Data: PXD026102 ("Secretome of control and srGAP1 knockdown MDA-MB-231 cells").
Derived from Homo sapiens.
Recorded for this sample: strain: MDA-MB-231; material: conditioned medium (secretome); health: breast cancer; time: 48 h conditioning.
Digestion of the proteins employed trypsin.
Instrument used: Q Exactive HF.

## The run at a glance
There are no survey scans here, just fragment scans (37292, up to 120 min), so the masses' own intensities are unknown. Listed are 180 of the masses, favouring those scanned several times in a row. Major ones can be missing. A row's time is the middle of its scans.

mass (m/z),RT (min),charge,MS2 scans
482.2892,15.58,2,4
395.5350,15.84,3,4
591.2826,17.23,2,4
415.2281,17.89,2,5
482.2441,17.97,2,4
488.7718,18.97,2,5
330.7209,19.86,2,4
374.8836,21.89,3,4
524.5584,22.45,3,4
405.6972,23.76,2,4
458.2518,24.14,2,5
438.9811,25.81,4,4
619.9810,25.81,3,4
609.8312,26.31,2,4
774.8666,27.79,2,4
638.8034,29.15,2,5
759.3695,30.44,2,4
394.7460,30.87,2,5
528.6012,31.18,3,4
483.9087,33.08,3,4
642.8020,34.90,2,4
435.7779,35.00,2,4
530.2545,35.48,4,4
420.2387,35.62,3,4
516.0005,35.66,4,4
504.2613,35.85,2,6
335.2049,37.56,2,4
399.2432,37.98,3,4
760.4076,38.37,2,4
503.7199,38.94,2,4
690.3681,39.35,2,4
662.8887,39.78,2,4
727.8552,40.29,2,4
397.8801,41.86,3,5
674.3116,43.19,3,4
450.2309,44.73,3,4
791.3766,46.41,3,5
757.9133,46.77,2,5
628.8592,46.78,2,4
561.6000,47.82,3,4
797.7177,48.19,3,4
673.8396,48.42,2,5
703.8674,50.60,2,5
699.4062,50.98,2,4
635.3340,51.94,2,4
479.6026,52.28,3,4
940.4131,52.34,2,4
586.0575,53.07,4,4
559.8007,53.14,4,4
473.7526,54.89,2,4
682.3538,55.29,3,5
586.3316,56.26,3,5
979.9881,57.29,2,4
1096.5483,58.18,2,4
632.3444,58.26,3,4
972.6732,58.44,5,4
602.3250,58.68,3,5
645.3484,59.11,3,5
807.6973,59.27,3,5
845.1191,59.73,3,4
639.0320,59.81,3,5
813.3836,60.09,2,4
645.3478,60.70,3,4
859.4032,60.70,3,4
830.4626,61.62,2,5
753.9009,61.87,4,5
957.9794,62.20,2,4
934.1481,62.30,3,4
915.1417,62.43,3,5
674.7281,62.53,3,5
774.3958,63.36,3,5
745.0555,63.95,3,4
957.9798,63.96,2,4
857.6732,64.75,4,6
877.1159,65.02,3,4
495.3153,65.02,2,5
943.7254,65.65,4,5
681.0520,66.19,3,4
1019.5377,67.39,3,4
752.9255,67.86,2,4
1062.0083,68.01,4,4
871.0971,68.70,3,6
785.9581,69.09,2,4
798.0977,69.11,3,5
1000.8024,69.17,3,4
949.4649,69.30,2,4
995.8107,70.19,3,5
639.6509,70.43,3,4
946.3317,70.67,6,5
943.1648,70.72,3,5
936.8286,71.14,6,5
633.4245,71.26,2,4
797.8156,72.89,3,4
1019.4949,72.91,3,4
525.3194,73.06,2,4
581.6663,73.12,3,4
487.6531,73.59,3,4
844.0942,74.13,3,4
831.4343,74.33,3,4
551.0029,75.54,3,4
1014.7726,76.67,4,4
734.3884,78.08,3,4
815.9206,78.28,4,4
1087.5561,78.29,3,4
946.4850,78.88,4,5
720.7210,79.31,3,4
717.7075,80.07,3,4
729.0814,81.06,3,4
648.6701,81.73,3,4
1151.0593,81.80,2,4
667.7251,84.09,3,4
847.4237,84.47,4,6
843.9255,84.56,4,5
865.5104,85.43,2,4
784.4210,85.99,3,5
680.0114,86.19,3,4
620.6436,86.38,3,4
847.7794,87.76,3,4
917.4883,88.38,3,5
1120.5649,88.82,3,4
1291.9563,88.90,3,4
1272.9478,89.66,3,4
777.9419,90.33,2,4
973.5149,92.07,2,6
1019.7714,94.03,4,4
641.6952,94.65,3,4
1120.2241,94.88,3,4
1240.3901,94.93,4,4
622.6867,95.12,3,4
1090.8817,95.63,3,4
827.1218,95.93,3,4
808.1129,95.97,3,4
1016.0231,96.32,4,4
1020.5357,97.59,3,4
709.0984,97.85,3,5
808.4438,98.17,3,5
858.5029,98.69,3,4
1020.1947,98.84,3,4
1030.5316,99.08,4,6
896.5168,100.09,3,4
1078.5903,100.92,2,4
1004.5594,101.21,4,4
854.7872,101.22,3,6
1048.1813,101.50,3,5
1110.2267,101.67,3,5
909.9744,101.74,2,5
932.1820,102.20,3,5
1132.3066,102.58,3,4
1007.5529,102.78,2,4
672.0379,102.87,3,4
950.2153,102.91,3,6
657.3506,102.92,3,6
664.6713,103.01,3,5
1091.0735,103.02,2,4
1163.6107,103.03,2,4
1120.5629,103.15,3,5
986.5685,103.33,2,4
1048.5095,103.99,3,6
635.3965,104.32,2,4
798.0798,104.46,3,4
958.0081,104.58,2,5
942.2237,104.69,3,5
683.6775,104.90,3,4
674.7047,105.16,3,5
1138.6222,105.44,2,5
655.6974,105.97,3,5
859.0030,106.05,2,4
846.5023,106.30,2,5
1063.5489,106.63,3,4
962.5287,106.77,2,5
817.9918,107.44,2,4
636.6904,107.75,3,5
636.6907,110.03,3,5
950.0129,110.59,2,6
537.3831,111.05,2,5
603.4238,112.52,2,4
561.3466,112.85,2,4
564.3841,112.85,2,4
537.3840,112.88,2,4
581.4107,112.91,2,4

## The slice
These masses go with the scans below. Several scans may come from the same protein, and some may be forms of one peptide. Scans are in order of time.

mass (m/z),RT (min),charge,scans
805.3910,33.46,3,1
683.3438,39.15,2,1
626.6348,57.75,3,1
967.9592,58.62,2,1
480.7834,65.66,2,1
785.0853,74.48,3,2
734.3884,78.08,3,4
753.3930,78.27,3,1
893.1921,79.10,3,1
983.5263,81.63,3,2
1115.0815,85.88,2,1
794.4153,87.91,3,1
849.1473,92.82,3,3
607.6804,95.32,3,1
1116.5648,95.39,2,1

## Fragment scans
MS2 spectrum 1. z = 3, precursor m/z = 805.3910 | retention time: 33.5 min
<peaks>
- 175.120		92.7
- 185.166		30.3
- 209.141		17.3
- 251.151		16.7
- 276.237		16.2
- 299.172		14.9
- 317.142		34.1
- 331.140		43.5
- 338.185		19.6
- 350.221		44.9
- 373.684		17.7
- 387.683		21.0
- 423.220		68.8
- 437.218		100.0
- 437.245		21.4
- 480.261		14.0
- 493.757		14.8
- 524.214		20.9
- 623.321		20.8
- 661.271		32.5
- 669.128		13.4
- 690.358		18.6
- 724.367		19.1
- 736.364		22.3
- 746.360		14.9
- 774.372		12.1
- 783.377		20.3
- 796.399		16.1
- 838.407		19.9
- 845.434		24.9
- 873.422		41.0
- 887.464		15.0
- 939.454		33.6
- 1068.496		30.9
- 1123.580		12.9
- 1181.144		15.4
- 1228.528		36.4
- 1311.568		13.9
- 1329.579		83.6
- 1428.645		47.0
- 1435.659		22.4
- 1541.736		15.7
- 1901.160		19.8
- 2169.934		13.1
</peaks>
Explained peaks:
437.218: b8++
175.120: y1
1329.579: y11
1428.645: y12
350.221: b3
873.422: b8
1228.528: y10
939.454: y8
1068.496: y9
185.166: a2
845.434: a8
736.364: b7
623.321: y5
838.407: y7
338.185: y2
724.367: y6
251.151: internal LH
1541.736: y13
493.757: b9++
1311.568: y11-H2O
First choice: VLHEAEGHIVTC[Carbamidomethyl]ETNTGEVYR
Confidence: 99%
Other contenders: none in contention

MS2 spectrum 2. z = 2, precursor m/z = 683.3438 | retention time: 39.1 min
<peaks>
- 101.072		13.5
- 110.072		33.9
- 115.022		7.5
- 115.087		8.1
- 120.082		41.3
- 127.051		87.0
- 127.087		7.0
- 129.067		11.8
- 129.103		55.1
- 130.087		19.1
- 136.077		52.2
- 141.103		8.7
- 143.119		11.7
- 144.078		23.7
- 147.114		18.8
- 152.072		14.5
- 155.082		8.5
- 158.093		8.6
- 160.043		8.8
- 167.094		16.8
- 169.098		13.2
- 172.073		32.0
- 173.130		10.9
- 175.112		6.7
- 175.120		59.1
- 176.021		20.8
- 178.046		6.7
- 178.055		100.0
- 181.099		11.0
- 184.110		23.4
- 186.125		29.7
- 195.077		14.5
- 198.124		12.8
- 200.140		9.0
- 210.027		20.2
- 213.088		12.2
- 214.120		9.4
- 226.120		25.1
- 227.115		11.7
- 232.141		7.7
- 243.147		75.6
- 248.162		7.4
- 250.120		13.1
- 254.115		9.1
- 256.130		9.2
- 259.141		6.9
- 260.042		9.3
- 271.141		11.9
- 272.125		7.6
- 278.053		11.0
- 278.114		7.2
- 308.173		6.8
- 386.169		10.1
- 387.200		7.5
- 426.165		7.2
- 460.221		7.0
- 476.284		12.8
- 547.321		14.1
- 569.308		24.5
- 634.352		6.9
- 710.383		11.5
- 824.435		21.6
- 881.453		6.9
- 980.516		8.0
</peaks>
Explained peaks:
243.147: a2
175.120: y1
136.077: immonium Y
172.073: b1
144.078: a1
824.435: y7
547.321: y5
476.284: y4
271.141: b2
710.383: y6
386.169: b3
254.115: b2-NH3
158.093: y1-NH3
980.516: y9
272.125: internal VDG
426.165: b4-NH3
259.141: y2-NH3
First choice: [Carbamidomethyl]-NVDGVNYASITR
Confidence: 85%
Other contenders: none in contention

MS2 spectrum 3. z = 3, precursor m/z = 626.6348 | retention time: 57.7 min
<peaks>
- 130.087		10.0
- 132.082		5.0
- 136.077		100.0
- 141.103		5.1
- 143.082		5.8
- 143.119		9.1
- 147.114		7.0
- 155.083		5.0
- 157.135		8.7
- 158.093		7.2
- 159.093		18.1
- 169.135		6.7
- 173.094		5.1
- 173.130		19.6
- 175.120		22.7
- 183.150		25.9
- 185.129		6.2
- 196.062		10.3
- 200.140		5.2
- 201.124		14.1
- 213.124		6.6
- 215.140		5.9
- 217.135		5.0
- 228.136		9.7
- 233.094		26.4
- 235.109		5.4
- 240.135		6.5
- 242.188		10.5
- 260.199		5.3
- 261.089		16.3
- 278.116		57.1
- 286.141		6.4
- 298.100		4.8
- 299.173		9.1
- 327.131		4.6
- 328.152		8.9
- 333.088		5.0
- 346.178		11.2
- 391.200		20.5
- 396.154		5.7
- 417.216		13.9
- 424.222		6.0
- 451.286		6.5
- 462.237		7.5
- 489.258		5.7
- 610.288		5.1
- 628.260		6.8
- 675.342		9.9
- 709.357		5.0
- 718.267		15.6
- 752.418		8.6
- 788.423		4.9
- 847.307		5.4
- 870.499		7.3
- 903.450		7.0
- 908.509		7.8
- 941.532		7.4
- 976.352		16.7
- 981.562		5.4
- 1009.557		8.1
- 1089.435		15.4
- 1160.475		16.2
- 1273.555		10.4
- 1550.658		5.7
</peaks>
Explained peaks:
136.077: immonium Y
278.116: b2
391.200: b3
261.089: b2-NH3
299.173: internal NLA
462.237: b4
396.154: internal EEH
1550.658: b13
First choice: YNLAIEEHC[Carbamidomethyl]TFGDPIV
Confidence: 90%
Other contenders: none in contention

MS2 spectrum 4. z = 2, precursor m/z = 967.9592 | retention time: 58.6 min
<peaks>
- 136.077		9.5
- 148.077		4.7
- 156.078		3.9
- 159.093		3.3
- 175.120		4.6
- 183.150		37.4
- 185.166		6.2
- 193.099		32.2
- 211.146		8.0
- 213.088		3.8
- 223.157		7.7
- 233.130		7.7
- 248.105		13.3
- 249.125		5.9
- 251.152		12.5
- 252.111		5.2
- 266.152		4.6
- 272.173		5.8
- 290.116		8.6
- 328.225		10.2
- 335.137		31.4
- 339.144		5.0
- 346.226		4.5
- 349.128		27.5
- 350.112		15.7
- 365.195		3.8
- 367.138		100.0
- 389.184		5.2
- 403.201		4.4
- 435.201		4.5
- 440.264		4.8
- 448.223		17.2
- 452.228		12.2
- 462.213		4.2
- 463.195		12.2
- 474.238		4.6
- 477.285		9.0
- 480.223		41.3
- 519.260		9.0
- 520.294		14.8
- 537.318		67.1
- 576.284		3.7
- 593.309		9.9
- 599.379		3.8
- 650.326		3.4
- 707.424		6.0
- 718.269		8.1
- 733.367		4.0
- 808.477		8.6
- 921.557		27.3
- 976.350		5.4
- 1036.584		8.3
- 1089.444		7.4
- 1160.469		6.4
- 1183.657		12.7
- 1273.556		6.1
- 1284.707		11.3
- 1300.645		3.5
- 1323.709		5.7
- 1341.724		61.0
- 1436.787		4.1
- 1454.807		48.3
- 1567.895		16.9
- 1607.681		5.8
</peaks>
Explained peaks:
193.099: a1
335.137: b2
448.223: b3
328.225: y3
136.077: immonium Y
519.260: b4
1607.681: b13
First choice: [Carbamidomethyl]-YNLAIEEHC[Carbamidomethyl]TFGDPIV
Confidence: 40%
Other contenders: none in contention

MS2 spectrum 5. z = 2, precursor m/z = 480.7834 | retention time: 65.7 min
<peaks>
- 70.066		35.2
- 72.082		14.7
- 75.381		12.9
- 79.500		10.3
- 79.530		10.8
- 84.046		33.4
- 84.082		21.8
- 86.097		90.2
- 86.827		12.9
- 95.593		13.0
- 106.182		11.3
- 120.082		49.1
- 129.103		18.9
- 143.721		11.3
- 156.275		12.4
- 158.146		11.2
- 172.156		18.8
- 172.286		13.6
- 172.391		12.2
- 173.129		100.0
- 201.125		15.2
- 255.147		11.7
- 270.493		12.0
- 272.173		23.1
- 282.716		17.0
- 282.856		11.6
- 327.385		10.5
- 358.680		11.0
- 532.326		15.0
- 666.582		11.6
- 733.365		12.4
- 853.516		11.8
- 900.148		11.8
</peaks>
Explained peaks:
173.129: a2
86.097: immonium L/I
120.082: immonium F
70.066: immonium P
272.173: y2
201.125: b2
532.326: y4
255.147: y2-NH3
First choice: SLLDFLPR
Confidence: 90%
Other contenders: none in contention

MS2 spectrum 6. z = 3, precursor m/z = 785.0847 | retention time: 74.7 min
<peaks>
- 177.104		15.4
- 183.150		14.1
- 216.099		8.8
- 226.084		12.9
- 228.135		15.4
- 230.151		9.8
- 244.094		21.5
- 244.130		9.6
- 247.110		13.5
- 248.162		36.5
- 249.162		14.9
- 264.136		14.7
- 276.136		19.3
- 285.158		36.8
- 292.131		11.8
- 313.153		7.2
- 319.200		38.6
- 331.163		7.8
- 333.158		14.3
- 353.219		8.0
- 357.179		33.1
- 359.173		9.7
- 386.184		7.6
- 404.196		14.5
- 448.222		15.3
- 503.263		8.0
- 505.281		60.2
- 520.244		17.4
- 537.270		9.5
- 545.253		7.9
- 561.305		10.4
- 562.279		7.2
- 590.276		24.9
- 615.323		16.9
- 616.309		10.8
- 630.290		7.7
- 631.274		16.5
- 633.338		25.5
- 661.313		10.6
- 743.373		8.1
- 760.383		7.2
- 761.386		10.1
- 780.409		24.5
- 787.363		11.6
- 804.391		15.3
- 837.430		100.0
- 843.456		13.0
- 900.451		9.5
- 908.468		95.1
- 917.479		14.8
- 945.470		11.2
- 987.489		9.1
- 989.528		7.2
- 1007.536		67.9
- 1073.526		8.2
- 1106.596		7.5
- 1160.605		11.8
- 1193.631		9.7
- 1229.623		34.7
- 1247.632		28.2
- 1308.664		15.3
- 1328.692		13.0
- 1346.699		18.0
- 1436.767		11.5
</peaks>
Explained peaks:
837.430: y7
908.468: y8
1007.536: y9
505.281: y4
319.200: y3
285.158: b3
248.162: y2
1229.623: b11-H2O
357.179: internal LNE
1247.632: b11
633.338: y5
780.409: y6
244.094: internal NE
276.136: internal FQ
1346.699: b12
520.244: internal YLNE
615.323: y5-H2O
228.135: internal VQ
804.391: b7
448.222: b4
1308.664: y12
917.479: b8
264.136: internal QY-CO
404.196: internal AGFQ
333.158: internal GFQ
1328.692: b12-H2O
226.084: internal NE-H2O
292.131: internal QY
1160.605: b10
787.363: b7-NH3
1436.767: y13
616.309: y5-NH3
561.305: b5
230.151: y2-H2O
1193.631: y11
359.173: internal WAT
244.130: internal KD
900.451: b8-NH3
216.099: internal NE-CO
331.163: internal KDS
386.184: internal QWA
1106.596: y10
313.153: internal KDS-H2O
989.528: y9-H2O
First choice: GVQYLNEIKDSVVAGFQWATK
Confidence: 99%
Other contenders: none in contention

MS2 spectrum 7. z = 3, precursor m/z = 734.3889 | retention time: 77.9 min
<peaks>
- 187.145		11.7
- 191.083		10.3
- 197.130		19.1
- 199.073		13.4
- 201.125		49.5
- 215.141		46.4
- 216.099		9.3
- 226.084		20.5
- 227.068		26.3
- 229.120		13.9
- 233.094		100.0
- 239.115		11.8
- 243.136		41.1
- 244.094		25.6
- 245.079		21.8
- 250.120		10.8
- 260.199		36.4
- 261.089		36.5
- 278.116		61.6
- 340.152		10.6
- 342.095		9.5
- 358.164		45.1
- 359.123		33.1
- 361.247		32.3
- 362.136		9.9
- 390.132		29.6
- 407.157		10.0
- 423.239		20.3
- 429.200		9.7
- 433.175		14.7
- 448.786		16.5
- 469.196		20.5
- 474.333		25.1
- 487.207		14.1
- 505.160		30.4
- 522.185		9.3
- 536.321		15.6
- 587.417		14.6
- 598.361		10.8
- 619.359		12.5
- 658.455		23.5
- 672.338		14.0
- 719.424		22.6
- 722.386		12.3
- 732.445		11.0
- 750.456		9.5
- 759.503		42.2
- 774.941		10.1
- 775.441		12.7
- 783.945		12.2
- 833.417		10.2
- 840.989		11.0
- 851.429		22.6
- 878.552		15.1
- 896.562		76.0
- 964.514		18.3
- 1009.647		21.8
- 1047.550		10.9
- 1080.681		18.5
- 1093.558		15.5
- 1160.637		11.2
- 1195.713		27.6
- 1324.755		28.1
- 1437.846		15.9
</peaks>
Explained peaks:
896.562: y8
278.116: b2
201.125: internal DL-CO
215.141: internal LT
358.164: internal EDL
759.503: y7
243.136: internal LE
261.089: b2-NH3
260.199: y2
359.123: internal NED
361.247: y3
505.160: b4-NH3
390.132: b3-NH3
1324.755: y12
1195.713: y11
227.068: internal ED-H2O
244.094: internal NE
474.333: y4
658.455: y6
719.424: y13++
1009.647: y9
245.079: internal ED
226.084: internal NE-H2O
423.239: internal AIHT
197.130: internal LT-H2O
1080.681: y10
448.786: y8++
1437.846: y13
878.552: y8-H2O
587.417: y5
487.207: internal EDLE
229.120: internal DL
775.441: y14-H2O++ isotope
783.945: y14++
239.115: internal HT
187.145: internal LT-CO
598.361: y11++
250.120: a2
340.152: internal EDL-H2O
774.941: y14-H2O++
407.157: b3
429.200: internal LEDA
522.185: b4
216.099: internal NE-CO
First choice: YNEDLELEDAIHTAILTLK
Confidence: 99%
Other contenders: none in contention

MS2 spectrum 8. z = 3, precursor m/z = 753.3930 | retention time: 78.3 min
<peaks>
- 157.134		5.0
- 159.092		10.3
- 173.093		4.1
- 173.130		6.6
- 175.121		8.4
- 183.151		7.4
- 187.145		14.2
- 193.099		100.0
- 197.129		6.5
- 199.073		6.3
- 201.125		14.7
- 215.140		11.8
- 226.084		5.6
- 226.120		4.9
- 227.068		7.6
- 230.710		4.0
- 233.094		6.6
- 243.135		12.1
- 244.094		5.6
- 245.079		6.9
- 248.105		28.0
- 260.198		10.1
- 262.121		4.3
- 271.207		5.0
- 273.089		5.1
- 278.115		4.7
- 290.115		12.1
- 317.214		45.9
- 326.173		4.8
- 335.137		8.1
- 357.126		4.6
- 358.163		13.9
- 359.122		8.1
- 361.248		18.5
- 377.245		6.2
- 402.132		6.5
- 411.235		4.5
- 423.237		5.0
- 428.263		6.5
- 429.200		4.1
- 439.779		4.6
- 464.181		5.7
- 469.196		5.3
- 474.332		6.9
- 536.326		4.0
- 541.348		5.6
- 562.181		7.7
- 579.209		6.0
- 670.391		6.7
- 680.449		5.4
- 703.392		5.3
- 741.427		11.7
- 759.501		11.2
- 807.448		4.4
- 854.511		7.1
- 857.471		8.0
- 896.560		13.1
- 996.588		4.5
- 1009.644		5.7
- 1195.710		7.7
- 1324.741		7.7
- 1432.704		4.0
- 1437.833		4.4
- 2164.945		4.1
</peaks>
Relative to scan 7, this peptide measures about 57.01 Da heavier. Shared peaks include that scan's y3, y4, y7, y8, y9, y11, y12 and y13. Shifted by that mass: scan 7's b2 to 335.137, b3 to 464.181, b4 to 579.209.
Explained peaks:
193.099: a1
361.248: y3
358.163: internal EDL
896.560: y8
759.501: y7
260.198: y2
335.137: b2
359.122: internal NED
1324.741: y12
1195.710: y11
562.181: b4-NH3
474.332: y4
579.209: b4
464.181: b3
1009.644: y9
423.237: internal AIHT
439.779: y8-H2O++
1437.833: y13
429.200: internal LEDA
First choice: [Carbamidomethyl]-YNEDLELEDAIHTAILTLK
Confidence: 65%
Other contenders: YNE[Carbamidomethyl]DLELEDAIHTAILTLK 5%
These differ only in where the modification sits.

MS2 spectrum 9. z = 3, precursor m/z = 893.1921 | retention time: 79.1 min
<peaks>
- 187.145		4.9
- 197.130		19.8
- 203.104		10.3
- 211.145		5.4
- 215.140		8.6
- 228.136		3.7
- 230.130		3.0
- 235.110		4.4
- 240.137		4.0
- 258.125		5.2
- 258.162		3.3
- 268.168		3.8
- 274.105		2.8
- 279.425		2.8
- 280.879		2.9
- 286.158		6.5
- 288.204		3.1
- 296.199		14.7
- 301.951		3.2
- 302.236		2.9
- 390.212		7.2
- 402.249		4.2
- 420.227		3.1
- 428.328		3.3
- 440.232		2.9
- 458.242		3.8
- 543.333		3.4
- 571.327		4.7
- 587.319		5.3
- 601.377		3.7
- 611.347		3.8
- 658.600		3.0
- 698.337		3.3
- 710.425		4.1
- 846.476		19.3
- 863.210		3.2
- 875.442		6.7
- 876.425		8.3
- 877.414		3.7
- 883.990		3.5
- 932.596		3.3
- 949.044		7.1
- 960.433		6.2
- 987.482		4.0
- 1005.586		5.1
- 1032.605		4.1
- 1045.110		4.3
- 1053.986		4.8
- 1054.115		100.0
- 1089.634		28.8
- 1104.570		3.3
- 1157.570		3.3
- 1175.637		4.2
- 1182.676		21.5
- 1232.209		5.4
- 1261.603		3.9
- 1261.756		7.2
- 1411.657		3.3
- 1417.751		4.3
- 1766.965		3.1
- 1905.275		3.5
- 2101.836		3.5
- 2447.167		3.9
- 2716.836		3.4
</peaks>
Explained peaks:
1054.115: y18++
1089.634: y19++
1182.676: y20++
197.130: b2-H2O
846.476: y7
296.199: b3-H2O
203.104: internal TT
215.140: b2
949.044: y16++
286.158: internal VW
211.145: internal PL
1232.209: y21++
258.125: internal WA
1005.586: y17++
187.145: a2
571.327: b5
1417.751: y12
1045.110: y18-H2O++
402.249: y3
1175.637: y10
458.242: internal TVWA
228.136: internal QV
883.990: y15-NH3++
543.333: a5
258.162: internal VW-CO
1766.965: y15-NH3
230.130: internal WA-CO
First choice: LTVWAPLLPLRIELTDTTLEQVR
Confidence: 90%
Other contenders: none in contention

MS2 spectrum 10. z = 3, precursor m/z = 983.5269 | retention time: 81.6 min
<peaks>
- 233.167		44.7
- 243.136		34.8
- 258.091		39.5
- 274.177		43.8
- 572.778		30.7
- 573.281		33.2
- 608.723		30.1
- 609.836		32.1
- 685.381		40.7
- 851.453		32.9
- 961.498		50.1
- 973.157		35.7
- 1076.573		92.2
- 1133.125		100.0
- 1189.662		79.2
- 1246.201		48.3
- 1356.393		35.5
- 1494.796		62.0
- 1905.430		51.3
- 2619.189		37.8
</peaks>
Explained peaks: no ion series assigned
First choice: no peptide assigned

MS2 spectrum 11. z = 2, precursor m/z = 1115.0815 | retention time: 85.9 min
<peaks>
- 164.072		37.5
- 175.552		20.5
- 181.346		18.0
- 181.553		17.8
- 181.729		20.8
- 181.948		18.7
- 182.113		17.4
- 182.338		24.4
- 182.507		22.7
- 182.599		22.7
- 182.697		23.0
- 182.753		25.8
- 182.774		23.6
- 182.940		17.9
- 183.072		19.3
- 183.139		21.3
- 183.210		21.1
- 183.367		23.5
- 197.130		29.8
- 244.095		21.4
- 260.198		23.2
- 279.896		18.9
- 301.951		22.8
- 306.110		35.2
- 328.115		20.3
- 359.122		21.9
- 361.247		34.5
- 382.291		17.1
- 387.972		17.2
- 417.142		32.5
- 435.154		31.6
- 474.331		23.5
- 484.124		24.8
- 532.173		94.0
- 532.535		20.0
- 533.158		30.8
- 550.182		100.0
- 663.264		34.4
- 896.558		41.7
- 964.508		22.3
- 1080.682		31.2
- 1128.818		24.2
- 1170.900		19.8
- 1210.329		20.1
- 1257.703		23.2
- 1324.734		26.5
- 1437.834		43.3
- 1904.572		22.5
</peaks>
Compared with scan 7, the neutral mass is about 28.00 Da heavier. Shared peaks include that scan's y2, y3, y4, y8, y10 and y13. Moved by the same mass: that scan's b3 to 435.154, b4 to 550.182.
Explained peaks:
550.182: b4
532.173: b4-H2O
1437.834: y13
896.558: y8
164.072: a1
306.110: b2
361.247: y3
663.264: b5
417.142: b3-H2O
435.154: b3
1080.682: y10
533.158: b4-NH3
474.331: y4
260.198: y2
359.122: internal NED
244.095: internal NE
First choice: [Formyl]-YNEDLELEDAIHTAILTLK
Confidence: 80%
Other contenders: none in contention

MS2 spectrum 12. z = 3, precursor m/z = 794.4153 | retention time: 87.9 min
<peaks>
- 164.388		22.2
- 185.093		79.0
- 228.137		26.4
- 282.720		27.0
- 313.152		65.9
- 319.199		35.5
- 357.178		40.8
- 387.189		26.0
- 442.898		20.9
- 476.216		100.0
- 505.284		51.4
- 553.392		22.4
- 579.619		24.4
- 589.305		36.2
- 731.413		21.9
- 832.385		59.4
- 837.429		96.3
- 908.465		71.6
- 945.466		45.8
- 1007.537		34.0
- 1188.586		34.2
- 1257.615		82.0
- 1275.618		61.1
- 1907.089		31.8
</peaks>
Against scan 6, this peptide measures about 27.99 Da heavier. Shared peaks include that scan's y3, y4, y7, y8 and y9. Moved by the same mass: scan 6's b3 to 313.152, b4 to 476.216, b5 to 589.305, b7 to 832.385, b8 to 945.466.
Explained peaks:
476.216: b4
837.429: y7
1257.615: b11-H2O
185.093: b2
908.465: y8
313.152: b3
1275.618: b11
832.385: b7
505.284: y4
945.466: b8
357.178: internal LNE
589.305: b5
319.199: y3
1188.586: b10
1007.537: y9
228.137: internal VQ
First choice: [Formyl]-GVQYLNEIKDSVVAGFQWATK
Confidence: 90%
Other contenders: none in contention

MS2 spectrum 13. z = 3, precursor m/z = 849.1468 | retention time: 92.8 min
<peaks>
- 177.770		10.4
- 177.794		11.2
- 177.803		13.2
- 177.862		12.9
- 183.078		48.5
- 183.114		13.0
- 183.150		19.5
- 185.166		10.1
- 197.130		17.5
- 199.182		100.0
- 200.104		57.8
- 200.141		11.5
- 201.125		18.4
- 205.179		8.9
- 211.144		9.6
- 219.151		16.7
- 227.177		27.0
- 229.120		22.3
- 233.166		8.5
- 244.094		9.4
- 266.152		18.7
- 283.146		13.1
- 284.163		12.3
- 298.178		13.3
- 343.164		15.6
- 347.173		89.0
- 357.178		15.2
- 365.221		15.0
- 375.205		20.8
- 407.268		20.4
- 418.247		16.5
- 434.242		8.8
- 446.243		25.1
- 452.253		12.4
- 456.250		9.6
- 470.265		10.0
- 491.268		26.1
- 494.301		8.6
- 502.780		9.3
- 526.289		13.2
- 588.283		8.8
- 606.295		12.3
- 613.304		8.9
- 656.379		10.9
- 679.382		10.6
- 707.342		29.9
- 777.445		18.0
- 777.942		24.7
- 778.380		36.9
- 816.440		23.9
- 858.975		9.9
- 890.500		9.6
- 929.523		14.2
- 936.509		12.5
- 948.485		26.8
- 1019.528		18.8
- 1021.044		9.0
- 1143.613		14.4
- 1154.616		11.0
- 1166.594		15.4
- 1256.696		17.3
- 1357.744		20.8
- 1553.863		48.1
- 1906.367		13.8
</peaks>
Explained peaks:
199.182: a2
1553.863: y13
227.177: b2
777.942: y13++ isotope
816.440: y6
1357.744: y11
375.205: internal NLF
777.445: y13++
1256.696: y10
343.164: internal VEN
357.178: internal ENL
1143.613: y9
929.523: y7
298.178: internal PVT
526.289: internal PVTLD
679.382: y11++
858.975: y14++
456.250: internal IVEN
494.301: y4
First choice: IIVENLFYPVTLDVLH[Carbamidomethyl]QIFSK
Confidence: 35%
Other contenders: none in contention

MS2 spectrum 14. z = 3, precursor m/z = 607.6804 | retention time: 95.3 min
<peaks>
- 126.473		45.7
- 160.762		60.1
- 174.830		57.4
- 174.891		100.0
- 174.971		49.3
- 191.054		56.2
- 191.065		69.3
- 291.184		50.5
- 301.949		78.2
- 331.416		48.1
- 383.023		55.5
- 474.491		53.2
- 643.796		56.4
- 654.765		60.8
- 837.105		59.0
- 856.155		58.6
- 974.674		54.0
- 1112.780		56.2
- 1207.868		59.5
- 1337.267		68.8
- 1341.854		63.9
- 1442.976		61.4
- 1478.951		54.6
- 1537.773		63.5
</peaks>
Explained peaks:
291.184: y4++
First choice: ETLAQAQAELKGLHRR
Confidence: 40%
Other contenders: none in contention

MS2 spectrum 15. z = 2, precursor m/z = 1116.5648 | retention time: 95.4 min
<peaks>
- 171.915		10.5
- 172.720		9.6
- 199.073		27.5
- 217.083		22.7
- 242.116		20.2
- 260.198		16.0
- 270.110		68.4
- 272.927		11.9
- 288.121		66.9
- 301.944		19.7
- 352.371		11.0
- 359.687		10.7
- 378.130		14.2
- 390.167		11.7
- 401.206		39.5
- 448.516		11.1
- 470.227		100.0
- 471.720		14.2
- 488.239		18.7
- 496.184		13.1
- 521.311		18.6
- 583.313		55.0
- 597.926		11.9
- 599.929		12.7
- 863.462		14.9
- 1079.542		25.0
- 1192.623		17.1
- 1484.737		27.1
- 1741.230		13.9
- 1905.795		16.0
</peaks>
Explained peaks:
470.227: b5-H2O
270.110: b3-H2O
288.121: b3
583.313: b6-H2O
401.206: b4
199.073: b2-H2O
1484.737: y12
1079.542: y9
217.083: b2
488.239: b5
521.311: y4
1192.623: y10
260.198: y2
863.462: y7
First choice: [Formyl]-STAISLFYELSENDLNFIK
Confidence: 90%
Other contenders: none in contention

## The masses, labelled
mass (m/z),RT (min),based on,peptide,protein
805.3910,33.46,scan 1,VLHEAEGHIVTC[Carbamidomethyl]ETNTGEVYR,SNRPD3
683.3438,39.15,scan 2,[Carbamidomethyl]-NVDGVNYASITR,CTSZ
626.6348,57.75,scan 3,YNLAIEEHC[Carbamidomethyl]TFGDPIV,CTSZ
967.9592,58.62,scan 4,[Carbamidomethyl]-YNLAIEEHC[Carbamidomethyl]TFGDPIV (only a guess),"CTSZ, if the peptide is right"
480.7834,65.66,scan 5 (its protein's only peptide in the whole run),SLLDFLPR,SEC24C (rests on one peptide)
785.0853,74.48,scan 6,GVQYLNEIKDSVVAGFQWATK,EEF2
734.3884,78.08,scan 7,YNEDLELEDAIHTAILTLK,PSMA2
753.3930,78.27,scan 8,[Carbamidomethyl]-YNEDLELEDAIHTAILTLK (uncertain),"PSMA2, if the peptide is right"
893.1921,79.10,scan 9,LTVWAPLLPLRIELTDTTLEQVR,TMEM132A
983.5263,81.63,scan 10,unknown,-
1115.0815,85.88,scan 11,[Formyl]-YNEDLELEDAIHTAILTLK (uncertain),"PSMA2, if the peptide is right"
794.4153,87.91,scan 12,[Formyl]-GVQYLNEIKDSVVAGFQWATK,EEF2
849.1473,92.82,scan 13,IIVENLFYPVTLDVLH[Carbamidomethyl]QIFSK (only a guess),"PTBP1, if the peptide is right"
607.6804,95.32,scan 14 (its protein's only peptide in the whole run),ETLAQAQAELKGLHRR (only a guess),"TEKT1, if the peptide is right (rests on one peptide)"
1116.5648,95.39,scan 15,[Formyl]-STAISLFYELSENDLNFIK,EEF2

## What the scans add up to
- Scans 2 and 3: 2 peptides of Cathepsin Z (CTSZ, Q9UBR2). These scans cover residues 70-81 and 288-303 of its 303 residues. Scan 4 may belong here too.
- Scans 6, 12 and 15: 2 peptides of Elongation factor 2 (EEF2, P13639). These scans cover residues 72-90 and 668-688 of its 858 residues.